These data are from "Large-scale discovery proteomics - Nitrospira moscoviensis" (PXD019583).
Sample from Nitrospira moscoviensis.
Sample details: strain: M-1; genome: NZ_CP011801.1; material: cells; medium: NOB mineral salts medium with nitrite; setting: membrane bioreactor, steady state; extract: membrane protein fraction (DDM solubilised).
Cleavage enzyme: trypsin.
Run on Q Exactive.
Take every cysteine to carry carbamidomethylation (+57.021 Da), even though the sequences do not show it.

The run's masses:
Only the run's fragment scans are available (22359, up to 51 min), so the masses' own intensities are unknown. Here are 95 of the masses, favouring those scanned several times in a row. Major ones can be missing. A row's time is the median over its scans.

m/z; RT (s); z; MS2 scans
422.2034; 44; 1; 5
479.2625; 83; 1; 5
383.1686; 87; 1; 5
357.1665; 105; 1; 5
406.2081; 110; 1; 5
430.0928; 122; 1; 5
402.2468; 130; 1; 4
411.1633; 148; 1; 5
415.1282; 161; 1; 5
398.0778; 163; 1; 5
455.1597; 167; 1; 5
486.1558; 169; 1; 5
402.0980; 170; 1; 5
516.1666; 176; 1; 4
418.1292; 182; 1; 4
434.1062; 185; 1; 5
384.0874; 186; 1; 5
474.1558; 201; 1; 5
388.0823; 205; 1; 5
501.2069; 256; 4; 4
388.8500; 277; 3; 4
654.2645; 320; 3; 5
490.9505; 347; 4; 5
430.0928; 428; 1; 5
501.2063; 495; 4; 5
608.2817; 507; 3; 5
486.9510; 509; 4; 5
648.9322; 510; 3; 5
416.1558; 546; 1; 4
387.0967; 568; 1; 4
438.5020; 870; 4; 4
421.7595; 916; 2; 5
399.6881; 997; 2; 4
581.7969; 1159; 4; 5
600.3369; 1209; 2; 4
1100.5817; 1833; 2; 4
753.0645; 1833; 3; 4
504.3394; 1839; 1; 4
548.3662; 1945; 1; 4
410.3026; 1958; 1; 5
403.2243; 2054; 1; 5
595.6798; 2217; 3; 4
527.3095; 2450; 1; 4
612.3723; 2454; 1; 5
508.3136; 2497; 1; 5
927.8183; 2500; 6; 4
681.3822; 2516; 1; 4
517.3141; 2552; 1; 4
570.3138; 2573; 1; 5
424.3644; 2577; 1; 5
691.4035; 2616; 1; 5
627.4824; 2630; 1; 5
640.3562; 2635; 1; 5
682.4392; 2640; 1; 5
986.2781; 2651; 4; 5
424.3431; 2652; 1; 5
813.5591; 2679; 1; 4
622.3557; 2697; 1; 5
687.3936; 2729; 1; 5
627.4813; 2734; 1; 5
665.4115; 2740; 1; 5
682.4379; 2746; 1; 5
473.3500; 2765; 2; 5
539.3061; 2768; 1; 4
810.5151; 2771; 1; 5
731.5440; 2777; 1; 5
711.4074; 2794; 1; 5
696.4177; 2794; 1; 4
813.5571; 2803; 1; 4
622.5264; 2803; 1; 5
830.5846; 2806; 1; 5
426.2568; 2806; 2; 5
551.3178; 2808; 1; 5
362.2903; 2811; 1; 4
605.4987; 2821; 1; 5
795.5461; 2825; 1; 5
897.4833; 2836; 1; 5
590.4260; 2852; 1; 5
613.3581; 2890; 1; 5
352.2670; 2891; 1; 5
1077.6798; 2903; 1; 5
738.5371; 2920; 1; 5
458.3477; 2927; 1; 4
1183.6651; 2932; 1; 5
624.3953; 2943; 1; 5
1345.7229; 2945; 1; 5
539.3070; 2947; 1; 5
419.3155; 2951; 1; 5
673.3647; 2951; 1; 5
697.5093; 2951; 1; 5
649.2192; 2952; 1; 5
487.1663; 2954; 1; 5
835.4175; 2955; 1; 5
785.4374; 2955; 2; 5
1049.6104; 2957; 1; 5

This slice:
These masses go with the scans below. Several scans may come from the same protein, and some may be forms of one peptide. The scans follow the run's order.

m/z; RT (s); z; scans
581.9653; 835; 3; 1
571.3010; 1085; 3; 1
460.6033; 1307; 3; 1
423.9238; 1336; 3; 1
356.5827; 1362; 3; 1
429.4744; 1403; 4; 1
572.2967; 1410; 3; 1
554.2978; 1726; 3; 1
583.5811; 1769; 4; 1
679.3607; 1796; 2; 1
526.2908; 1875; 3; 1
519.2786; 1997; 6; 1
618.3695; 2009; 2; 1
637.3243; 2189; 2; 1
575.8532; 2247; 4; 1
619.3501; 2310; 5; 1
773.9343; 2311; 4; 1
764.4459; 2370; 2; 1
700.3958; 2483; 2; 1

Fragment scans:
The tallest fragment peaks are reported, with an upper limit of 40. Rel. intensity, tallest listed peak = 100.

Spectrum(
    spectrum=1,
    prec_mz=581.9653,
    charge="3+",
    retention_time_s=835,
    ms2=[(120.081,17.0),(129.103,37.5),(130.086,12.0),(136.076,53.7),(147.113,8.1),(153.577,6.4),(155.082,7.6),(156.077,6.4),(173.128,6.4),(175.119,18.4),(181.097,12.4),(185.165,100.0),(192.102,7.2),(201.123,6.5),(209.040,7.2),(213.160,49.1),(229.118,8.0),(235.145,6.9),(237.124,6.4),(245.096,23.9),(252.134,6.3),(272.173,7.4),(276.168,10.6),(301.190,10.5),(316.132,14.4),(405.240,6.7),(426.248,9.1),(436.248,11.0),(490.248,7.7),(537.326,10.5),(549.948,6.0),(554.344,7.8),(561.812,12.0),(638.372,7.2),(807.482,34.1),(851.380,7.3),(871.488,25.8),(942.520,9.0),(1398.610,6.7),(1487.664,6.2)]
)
Sequence: LVEESPM[Oxidation]APGVKPM[Oxidation]AR (prob. 90%)
Fragment matches:
a2	185.165
b2	213.160
y8	871.488
y1	175.119
internal PM[Oxidation]A	316.132
y8^2	436.248
y4-64	426.248
y9	942.520
y5-64	554.344
y4	490.248

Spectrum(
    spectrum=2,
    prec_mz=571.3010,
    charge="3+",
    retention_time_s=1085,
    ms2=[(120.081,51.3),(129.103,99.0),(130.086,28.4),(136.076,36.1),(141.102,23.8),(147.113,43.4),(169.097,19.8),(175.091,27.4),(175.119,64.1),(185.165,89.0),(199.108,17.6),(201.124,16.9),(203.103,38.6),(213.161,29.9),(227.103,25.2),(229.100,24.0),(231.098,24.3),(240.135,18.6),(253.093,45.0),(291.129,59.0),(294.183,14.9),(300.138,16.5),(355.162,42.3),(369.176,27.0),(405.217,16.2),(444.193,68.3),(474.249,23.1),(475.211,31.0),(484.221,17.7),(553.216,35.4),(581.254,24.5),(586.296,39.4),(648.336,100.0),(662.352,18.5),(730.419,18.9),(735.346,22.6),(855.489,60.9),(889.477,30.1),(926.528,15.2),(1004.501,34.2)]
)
Sequence: LVEESPMAPGVKPMAR (prob. 90%)
Fragment matches:
a2	185.165
y1	175.119
y8	855.489
b2	213.161
y4	474.249
y9	926.528

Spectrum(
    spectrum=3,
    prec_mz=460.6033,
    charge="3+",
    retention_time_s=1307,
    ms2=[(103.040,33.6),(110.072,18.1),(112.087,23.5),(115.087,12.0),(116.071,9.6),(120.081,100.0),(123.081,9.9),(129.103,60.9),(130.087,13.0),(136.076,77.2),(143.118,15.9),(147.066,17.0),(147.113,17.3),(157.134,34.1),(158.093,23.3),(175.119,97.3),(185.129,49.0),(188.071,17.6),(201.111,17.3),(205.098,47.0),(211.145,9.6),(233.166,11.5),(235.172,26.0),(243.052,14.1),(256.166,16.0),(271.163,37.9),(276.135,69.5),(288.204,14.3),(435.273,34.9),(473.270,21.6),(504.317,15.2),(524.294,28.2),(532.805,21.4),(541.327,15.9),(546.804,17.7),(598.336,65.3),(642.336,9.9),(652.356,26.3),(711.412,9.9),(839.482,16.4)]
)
Sequence: RLRDQIYFLR (prob. 99%)
Fragment matches:
F immonium	120.081
y1	175.119
Y immonium	136.076
y4	598.336
b4^2	271.163
y3	435.273
b4-17	524.294
b5-17	652.356
R-17 immonium	112.087
y1-17	158.093
b7^2	473.270
b8^2	546.804
y6	839.482
b4	541.327
y2	288.204
y5	711.412

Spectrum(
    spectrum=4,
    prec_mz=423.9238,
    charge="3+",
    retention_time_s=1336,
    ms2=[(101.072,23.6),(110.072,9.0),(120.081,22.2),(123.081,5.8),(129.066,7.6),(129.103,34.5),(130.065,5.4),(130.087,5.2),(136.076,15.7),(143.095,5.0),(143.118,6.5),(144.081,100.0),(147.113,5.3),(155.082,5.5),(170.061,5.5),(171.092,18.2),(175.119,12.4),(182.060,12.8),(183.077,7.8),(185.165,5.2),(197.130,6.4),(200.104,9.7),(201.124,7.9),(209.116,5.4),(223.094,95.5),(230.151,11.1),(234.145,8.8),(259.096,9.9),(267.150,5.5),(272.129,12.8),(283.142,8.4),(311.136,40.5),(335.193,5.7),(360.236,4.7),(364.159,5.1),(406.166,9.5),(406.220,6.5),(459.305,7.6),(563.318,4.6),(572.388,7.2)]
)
Sequence: AGIVEEVLVGRK (prob. 90%)
Fragment matches:
y1-18	129.103
a2	101.072
b2	129.066
y4	459.305
y5	572.388
y1	147.113
y1-17	130.087
y3	360.236

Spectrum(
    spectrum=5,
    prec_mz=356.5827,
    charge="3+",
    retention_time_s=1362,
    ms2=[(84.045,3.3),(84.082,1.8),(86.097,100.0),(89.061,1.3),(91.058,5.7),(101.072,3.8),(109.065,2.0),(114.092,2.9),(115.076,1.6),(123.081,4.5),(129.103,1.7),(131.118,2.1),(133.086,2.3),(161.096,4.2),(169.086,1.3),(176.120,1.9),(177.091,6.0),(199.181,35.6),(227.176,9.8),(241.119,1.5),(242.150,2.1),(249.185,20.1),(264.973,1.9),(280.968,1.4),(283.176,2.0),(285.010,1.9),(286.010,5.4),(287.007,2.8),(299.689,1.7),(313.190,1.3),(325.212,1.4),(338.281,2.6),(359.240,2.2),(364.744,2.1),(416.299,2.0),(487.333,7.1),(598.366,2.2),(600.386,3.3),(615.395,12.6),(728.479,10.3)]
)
Sequence: LLILQALRK (prob. 99%)
Fragment matches:
L/I immonium	86.097
a2	199.181
y5	615.395
y6	728.479
b2	227.176
y4	487.333
Q immonium	101.072
Q-17 immonium	84.045
y5-17	598.366
y6^2	364.744
internal LQ	242.150
y3	416.299
K-17 immonium	84.082
y1-18	129.103
y5-17^2	299.689
internal LQA	313.190

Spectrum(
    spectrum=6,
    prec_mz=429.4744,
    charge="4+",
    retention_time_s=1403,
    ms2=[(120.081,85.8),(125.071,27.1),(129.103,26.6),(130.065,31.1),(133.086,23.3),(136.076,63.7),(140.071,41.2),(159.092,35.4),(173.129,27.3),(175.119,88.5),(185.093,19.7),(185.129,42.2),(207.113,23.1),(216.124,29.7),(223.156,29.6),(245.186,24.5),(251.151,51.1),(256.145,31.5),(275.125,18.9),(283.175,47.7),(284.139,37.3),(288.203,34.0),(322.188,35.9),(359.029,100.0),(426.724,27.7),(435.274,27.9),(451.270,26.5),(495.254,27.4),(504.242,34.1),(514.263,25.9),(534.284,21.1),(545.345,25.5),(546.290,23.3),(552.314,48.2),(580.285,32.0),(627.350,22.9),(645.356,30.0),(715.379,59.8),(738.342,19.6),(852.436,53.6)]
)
Sequence: ETVPWIHHYTYLR (prob. 99%)
Fragment matches:
y1	175.119
Y immonium	136.076
y5	715.379
y6	852.436
y4	552.314
W immonium	159.092
y2	288.203
y6^2	426.724
y7^2	495.254
y3	451.270
b12^3	514.263
internal PWIH	534.284

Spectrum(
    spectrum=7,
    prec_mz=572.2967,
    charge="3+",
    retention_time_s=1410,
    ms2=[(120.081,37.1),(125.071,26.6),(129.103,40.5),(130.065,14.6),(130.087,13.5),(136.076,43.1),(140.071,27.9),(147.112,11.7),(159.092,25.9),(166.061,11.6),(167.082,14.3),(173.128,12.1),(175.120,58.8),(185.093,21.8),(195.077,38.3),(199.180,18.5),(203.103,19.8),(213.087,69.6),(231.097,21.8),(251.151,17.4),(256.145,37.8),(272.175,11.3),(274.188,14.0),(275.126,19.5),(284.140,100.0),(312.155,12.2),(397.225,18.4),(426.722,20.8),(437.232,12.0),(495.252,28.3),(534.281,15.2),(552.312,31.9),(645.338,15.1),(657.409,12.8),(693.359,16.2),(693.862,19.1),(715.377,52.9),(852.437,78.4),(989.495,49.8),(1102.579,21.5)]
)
The same neutral mass as scan 6, at another charge and at about the same time. Recurring here: scan 6's y1, y4, y5, y6, y6^2 and y7^2.
Sequence: ETVPWIHHYTYLR (prob. 99%)
Fragment matches:
internal PW	284.140
y6	852.437
b2-18	213.087
y1	175.120
y5	715.377
y7	989.495
Y immonium	136.076
internal PW-28	256.145
y4	552.312
y7^2	495.252
W immonium	159.092
b2	231.097
y8	1102.579
y6^2	426.722
a2	203.103
internal HH	275.126
y10^2 iso1	693.862
internal PWI	397.225
internal IH	251.151
y10^2	693.359
internal PWIH	534.281
b3-18	312.155
internal WIH	437.232

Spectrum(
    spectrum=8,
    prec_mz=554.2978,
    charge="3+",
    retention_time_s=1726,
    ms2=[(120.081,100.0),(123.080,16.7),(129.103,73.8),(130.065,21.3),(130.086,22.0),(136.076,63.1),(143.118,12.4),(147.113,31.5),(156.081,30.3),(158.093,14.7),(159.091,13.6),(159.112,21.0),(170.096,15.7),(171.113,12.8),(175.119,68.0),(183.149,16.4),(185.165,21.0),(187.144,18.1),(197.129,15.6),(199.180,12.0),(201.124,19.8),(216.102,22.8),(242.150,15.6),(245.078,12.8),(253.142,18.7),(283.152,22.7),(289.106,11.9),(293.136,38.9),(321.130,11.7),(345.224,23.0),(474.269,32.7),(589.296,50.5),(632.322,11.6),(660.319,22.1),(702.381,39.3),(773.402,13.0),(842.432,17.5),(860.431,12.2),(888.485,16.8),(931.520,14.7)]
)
Sequence: M[Oxidation]NRELISVIDEIGR (prob. 99%)
Fragment matches:
y1	175.119
y5	589.296
y6	702.381
y4	474.269
y3	345.224
b5	660.319
b7-18	842.432
y8	888.485
y1-17	158.093
b6	773.402
b7	860.431
a5	632.322

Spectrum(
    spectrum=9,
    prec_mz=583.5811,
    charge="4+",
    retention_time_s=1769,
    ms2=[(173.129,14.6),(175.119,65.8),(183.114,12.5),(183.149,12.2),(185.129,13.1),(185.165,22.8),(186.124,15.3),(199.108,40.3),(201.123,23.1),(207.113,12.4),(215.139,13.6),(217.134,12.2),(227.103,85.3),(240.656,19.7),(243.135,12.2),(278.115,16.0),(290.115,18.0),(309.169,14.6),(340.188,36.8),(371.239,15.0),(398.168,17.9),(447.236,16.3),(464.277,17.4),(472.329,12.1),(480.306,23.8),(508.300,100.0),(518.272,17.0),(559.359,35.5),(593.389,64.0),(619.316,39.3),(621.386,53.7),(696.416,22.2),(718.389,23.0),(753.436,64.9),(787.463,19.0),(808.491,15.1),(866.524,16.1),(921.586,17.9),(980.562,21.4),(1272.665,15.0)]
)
Sequence: RLTHIPEIVEYNIGHSIIAR (prob. 99%)
Fragment matches:
b4	508.300
internal PE	227.103
y1	175.119
y7	753.436
a5	593.389
b5	621.386
internal PE-28	199.108
internal IPE	340.188
y5	559.359
a4	480.306
internal SI	201.123
y6	696.416
y9	980.562
y8	866.524
internal YN	278.115
b3^2	186.124
b3	371.239
y11	1272.665
internal SI-28	173.129
internal LT	215.139
internal IA	185.129
internal SI-18	183.114
internal EI	243.135
y4	472.329

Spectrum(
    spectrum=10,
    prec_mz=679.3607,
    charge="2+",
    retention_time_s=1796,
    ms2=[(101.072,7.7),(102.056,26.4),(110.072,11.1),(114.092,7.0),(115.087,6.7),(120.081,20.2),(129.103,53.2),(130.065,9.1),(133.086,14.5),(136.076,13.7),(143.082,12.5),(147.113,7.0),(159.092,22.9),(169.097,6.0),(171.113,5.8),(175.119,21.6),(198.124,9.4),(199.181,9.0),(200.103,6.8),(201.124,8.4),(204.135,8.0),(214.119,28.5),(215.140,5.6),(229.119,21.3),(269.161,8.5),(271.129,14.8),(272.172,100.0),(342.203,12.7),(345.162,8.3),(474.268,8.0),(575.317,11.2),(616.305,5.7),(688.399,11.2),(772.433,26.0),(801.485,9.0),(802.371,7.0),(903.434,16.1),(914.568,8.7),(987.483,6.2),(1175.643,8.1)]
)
Sequence: IDIITWTQDPR (prob. 99%)
Fragment matches:
y2	272.172
W immonium	159.092
y1	175.119
b2	229.119
y7	903.434
b3	342.203
a2	201.124
Q immonium	101.072
y5	616.305
Probably mixed in: AAAMVLIITGNVGK/2 at m/z 679.40, with b2 143.082, y1 147.113, y2 204.135, b3 214.119, b4 345.162, y5 474.268, y6 575.317, y7 688.399, y8 801.485, y9 914.568

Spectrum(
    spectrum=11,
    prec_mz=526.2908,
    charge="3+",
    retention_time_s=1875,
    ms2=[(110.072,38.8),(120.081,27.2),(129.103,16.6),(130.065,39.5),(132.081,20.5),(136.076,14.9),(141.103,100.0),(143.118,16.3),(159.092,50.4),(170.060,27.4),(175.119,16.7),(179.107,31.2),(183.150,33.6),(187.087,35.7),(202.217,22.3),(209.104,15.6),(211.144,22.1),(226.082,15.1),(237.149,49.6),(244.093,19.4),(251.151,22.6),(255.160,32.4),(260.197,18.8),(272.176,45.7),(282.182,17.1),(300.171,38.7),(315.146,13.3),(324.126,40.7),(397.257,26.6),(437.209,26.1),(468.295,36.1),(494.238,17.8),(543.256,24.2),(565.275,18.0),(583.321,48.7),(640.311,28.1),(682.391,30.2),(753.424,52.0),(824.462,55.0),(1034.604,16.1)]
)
Sequence: LWQDPLAAVDAHLK (prob. 99%)
Fragment matches:
y8	824.462
y7	753.424
W immonium	159.092
y5	583.321
a2	272.176
H immonium	110.072
b2	300.171
y4	468.295
internal PL-28	183.150
y6	682.391
b5	640.311
y3	397.257
b4	543.256
internal HL	251.151
internal PL	211.144
internal QD	244.093
y2	260.197
internal PLA	282.182
y1-18	129.103
y10	1034.604
internal AH	209.104
internal WQ	315.146

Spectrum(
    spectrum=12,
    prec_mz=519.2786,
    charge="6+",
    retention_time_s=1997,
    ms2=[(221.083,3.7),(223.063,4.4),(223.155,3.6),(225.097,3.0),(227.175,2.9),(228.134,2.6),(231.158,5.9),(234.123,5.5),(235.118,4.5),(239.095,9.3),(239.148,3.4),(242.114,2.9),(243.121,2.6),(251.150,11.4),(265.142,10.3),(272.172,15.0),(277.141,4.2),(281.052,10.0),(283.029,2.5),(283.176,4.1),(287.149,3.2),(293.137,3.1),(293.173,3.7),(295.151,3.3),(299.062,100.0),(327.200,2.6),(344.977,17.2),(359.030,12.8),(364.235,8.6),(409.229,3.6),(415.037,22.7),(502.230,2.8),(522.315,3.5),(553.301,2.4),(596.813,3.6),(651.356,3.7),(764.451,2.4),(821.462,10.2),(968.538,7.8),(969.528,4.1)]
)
Sequence: LLHPSQYEWTHNLLIASHFGLELHPR isolated at M+2 (prob. 85%)
Fragment matches:
y2	272.172
y7	821.462
b3	364.235
y8	968.538
y17-17^2	969.528
y5	651.356
y10^2	596.813
y3	409.229
y4	522.315
b2	227.175
y9^2	553.301
y6	764.451

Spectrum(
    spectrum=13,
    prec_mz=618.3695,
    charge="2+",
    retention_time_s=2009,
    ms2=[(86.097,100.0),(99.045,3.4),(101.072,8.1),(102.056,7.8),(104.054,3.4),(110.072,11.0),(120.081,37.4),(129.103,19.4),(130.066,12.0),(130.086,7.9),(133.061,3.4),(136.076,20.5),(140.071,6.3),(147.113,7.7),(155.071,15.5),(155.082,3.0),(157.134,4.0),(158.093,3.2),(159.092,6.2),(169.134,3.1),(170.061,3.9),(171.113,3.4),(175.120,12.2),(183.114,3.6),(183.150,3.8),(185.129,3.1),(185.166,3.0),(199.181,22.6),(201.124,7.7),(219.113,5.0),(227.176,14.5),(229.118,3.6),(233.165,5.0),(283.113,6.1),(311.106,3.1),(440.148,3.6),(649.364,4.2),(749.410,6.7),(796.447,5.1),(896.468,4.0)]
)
Sequence: LLLFTELTGTK (prob. 90%)
Fragment matches:
L/I immonium	86.097
F immonium	120.081
a2	199.181
y1-18	129.103
b2	227.176
y1-17	130.086
E immonium	102.056
y1	147.113
y7	749.410
y8	896.468

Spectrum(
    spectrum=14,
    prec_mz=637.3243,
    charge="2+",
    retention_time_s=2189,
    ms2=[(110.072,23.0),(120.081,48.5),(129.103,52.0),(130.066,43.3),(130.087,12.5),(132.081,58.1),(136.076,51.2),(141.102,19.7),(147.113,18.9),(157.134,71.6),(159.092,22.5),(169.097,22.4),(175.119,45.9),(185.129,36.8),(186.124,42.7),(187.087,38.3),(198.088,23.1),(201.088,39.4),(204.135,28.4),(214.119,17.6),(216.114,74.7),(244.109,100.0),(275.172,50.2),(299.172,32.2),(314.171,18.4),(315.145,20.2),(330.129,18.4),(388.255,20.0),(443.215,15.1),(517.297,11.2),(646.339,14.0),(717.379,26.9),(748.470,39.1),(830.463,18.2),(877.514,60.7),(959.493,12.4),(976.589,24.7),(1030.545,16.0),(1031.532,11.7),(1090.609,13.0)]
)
Sequence: GWAELAEEIAGK (prob. 99%)
Fragment matches:
b2	244.109
a2	216.114
y1-18	129.103
y3	275.172
y2-18	186.124
y2	204.135
y7	717.379
W immonium	159.092
b3	315.145
y4	388.255
y1	147.113
internal AEL	314.171
internal AEE	330.129
y8	830.463
y10	1030.545
internal ELAE	443.215
y6	646.339
y1-17	130.087
y5	517.297
Probably mixed in: ALNVESFLIIR/2 at m/z 637.88, with y1 175.119, b2 185.129, b3 299.172, y6 748.470, y7 877.514, y8 976.589

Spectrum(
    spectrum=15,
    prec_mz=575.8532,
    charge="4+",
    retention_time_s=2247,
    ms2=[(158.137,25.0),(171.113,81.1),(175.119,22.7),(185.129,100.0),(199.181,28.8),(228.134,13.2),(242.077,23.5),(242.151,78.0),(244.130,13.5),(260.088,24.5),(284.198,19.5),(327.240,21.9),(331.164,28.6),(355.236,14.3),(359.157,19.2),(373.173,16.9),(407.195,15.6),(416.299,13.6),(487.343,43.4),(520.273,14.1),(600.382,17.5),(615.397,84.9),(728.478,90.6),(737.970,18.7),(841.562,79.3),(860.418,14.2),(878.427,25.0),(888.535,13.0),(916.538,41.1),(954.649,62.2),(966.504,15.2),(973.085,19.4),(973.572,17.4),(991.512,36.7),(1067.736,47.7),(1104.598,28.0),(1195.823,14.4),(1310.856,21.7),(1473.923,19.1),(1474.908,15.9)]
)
Sequence: AIGILGSDVYDKLLILQALRK isolated at M+1 (prob. 99%)
Fragment matches:
b2	185.129
y6	728.478
y5	615.397
internal IG	171.113
y7	841.562
b3	242.151
y8	954.649
y9	1067.736
y4	487.343
y16^2	916.538
internal GSD	260.088
internal GSD-18	242.077
a4	327.240
y11	1310.856
internal IGI	284.198
y17^2	973.085
internal GSDV	359.157
y12	1473.923
internal LGSD	373.173
internal YDK	407.195
y10	1195.823
b4	355.236
y3	416.299
internal DK	244.130

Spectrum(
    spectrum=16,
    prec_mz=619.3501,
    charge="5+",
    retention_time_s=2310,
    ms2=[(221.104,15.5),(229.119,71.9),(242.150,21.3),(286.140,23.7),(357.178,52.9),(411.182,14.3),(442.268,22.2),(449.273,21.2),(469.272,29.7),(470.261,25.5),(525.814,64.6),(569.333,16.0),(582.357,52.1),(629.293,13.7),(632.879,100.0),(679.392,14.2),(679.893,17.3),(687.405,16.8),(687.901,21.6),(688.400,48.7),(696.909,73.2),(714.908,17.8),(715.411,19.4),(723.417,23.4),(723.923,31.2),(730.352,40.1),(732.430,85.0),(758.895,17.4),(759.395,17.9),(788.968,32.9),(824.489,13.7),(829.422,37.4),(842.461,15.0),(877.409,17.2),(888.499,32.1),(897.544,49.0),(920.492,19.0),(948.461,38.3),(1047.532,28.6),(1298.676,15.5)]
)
Sequence: AGLDLVYRPPTDFALAQTLLNELHLRR (prob. 99%)
Fragment matches:
y10^2	632.879
y12^2	732.430
y11^2	696.909
internal LD	229.119
y8^2	525.814
b4	357.178
y9^2	582.357
y11-17^2	688.400
y13^2	788.968
b8	888.499
y12-18^2 iso1	723.923
y7^2	469.272
b5	470.261
internal GLD	286.140
y12-18^2	723.417
a5	442.268
y11-18^2	687.901
b3	242.150
b14^2 iso1	759.395
b14^2	758.895
b6	569.333
b12	1298.676
internal PPTDFA	629.293
y14^2	824.489

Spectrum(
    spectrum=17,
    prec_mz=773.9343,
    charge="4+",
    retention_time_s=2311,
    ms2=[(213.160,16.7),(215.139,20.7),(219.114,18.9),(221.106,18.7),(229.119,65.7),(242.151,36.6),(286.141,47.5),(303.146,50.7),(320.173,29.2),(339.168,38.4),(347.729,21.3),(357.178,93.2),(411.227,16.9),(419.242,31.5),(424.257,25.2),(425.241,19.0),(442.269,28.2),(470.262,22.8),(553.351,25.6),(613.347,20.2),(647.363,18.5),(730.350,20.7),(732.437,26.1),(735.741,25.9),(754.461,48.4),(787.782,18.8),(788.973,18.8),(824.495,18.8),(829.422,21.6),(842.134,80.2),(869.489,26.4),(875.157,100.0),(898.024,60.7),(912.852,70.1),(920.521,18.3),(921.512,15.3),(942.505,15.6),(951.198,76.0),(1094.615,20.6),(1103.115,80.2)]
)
Same neutral mass as scan 16, in a different charge state and at about the same time. Shared peaks include that scan's b3, b4, b5, y13^2 and y14^2.
Sequence: AGLDLVYRPPTDFALAQTLLNELHLRR (prob. 90%)
Fragment matches:
y22^3	875.157
b4	357.178
y21^3	842.134
y19^2	1103.115
y24^3	951.198
y23^3	912.852
internal LD	229.119
y15^2	898.024
internal GLD	286.141
b4-18	339.168
b3	242.151
internal VYR	419.242
internal YR	320.173
a5	442.269
y19^3	735.741
b5	470.262
y5^2	347.729
internal TL	215.139
internal FA	219.114
y20^3	787.782
y13^2	788.973
y14^2	824.495
internal LV	213.160
b25^3	921.512

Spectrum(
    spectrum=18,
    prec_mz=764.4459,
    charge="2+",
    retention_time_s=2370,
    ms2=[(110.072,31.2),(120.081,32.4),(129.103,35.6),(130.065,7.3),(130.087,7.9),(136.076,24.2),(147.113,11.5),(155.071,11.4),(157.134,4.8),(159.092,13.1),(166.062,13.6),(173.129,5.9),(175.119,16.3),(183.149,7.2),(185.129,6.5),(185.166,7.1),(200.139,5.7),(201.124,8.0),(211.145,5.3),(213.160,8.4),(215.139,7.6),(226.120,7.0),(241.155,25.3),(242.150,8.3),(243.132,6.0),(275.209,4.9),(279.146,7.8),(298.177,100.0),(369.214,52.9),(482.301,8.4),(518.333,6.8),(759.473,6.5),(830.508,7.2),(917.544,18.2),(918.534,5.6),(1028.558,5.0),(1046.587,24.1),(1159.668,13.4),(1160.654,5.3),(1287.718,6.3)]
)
Sequence: [Formyl]-VIGAIESALQTAAKK (prob. 90%)
Fragment matches:
b3	298.177
b4	369.214
y1-18	129.103
b2	241.155
y10	1046.587
y9	917.544
y11	1159.668
y1	147.113
a2	213.160
b5	482.301
internal LQ	242.150
y1-17	130.087
internal IE-28	215.139
y8	830.508
y5	518.333
internal AI	185.129
y7	759.473
internal IE	243.132
internal AK	200.139
y2	275.209
internal AI-28	157.134

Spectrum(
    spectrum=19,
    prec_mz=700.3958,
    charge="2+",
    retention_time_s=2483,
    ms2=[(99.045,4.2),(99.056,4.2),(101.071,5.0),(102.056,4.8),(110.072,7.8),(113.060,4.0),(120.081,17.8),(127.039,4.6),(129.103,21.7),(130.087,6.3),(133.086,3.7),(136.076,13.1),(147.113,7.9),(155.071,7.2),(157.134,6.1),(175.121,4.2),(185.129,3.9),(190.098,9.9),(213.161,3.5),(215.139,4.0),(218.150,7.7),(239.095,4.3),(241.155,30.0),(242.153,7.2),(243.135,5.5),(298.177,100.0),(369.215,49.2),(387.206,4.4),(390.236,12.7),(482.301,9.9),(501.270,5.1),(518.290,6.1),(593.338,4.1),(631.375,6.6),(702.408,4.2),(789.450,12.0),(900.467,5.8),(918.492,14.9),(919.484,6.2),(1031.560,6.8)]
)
Compared with scan 18, the neutral mass is about 128.10 Da lighter. Recurring here: that scan's b2, b3, b4, b5 and y1. Shifted by that mass: that scan's y5 to 390.236 (y4 here), y7 to 631.375 (y6 here), y8 to 702.408 (y7 here), y9 to 789.450 (y8 here), y10 to 918.492 (y9 here).
Sequence: [Formyl]-VIGAIESALQTAAK (prob. 90%)
Fragment matches:
b3	298.177
b4	369.215
b2	241.155
y1-18	129.103
y9	918.492
y4	390.236
y8	789.450
b5	482.301
y1	147.113
y2	218.150
internal LQ	242.153
y6	631.375
y1-17	130.087
internal AI-28	157.134
y5	518.290
internal IE	243.135
y5-17	501.270
Q immonium	101.071
E immonium	102.056
y7	702.408
b6-18	593.338
internal IE-28	215.139
internal AI	185.129
a2	213.161

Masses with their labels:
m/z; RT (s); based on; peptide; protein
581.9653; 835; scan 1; LVEESPM[Oxidation]APGVKPM[Oxidation]AR; Uncharacterized protein (A0A0K2G8Z6)
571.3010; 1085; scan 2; LVEESPMAPGVKPMAR; Uncharacterized protein (A0A0K2G8Z6)
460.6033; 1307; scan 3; RLRDQIYFLR; Uncharacterized protein (A0A0K2G8Z6)
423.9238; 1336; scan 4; AGIVEEVLVGRK; Outer membrane protein assembly factor BamE domain-containing protein (A0A0K2G6X8)
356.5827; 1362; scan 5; LLILQALRK; Uncharacterized protein (A0A0K2G8Z6)
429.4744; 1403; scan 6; ETVPWIHHYTYLR; Uncharacterized protein (A0A0K2G8Z6)
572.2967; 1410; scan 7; ETVPWIHHYTYLR; Uncharacterized protein (A0A0K2G8Z6)
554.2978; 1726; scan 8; M[Oxidation]NRELISVIDEIGR; nusA
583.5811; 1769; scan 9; RLTHIPEIVEYNIGHSIIAR; pdxJ
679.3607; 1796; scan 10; IDIITWTQDPR; nusA
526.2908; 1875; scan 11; LWQDPLAAVDAHLK; Uncharacterized protein (A0A0K2G8Z6)
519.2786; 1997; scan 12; LLHPSQYEWTHNLLIASHFGLELHPR isolated at M+2; Uncharacterized protein (A0A0K2G8Z6)
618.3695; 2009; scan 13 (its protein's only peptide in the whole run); LLLFTELTGTK; murE (rests on one peptide)
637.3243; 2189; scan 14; GWAELAEEIAGK; Uncharacterized protein (A0A0K2G8Z6)
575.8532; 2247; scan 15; AIGILGSDVYDKLLILQALRK isolated at M+1; Uncharacterized protein (A0A0K2G8Z6)
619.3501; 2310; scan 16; AGLDLVYRPPTDFALAQTLLNELHLRR; Uncharacterized protein (A0A0K2G8Z6)
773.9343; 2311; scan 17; AGLDLVYRPPTDFALAQTLLNELHLRR; Uncharacterized protein (A0A0K2G8Z6)
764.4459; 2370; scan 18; [Formyl]-VIGAIESALQTAAKK; nusA
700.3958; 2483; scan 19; [Formyl]-VIGAIESALQTAAK; nusA

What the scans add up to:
- Scans 1, 2, 3, 5, 6, 7, 11, 12, 14, 15, 16 and 17: 9 peptides of Uncharacterized protein (NITMOv2_1004, A0A0K2G8Z6). These scans cover residues 58-71, 84-95, 217-232, 314-340, 400-412, 475-495, 511-536 and 976-985 of its 1050 residues.
- Scans 8, 10, 18 and 19: 4 peptides of Transcription termination/antitermination protein NusA (nusA, A0A0K2GIS2). These scans cover residues 1-14, 23-37 and 270-280 of its 389 residues.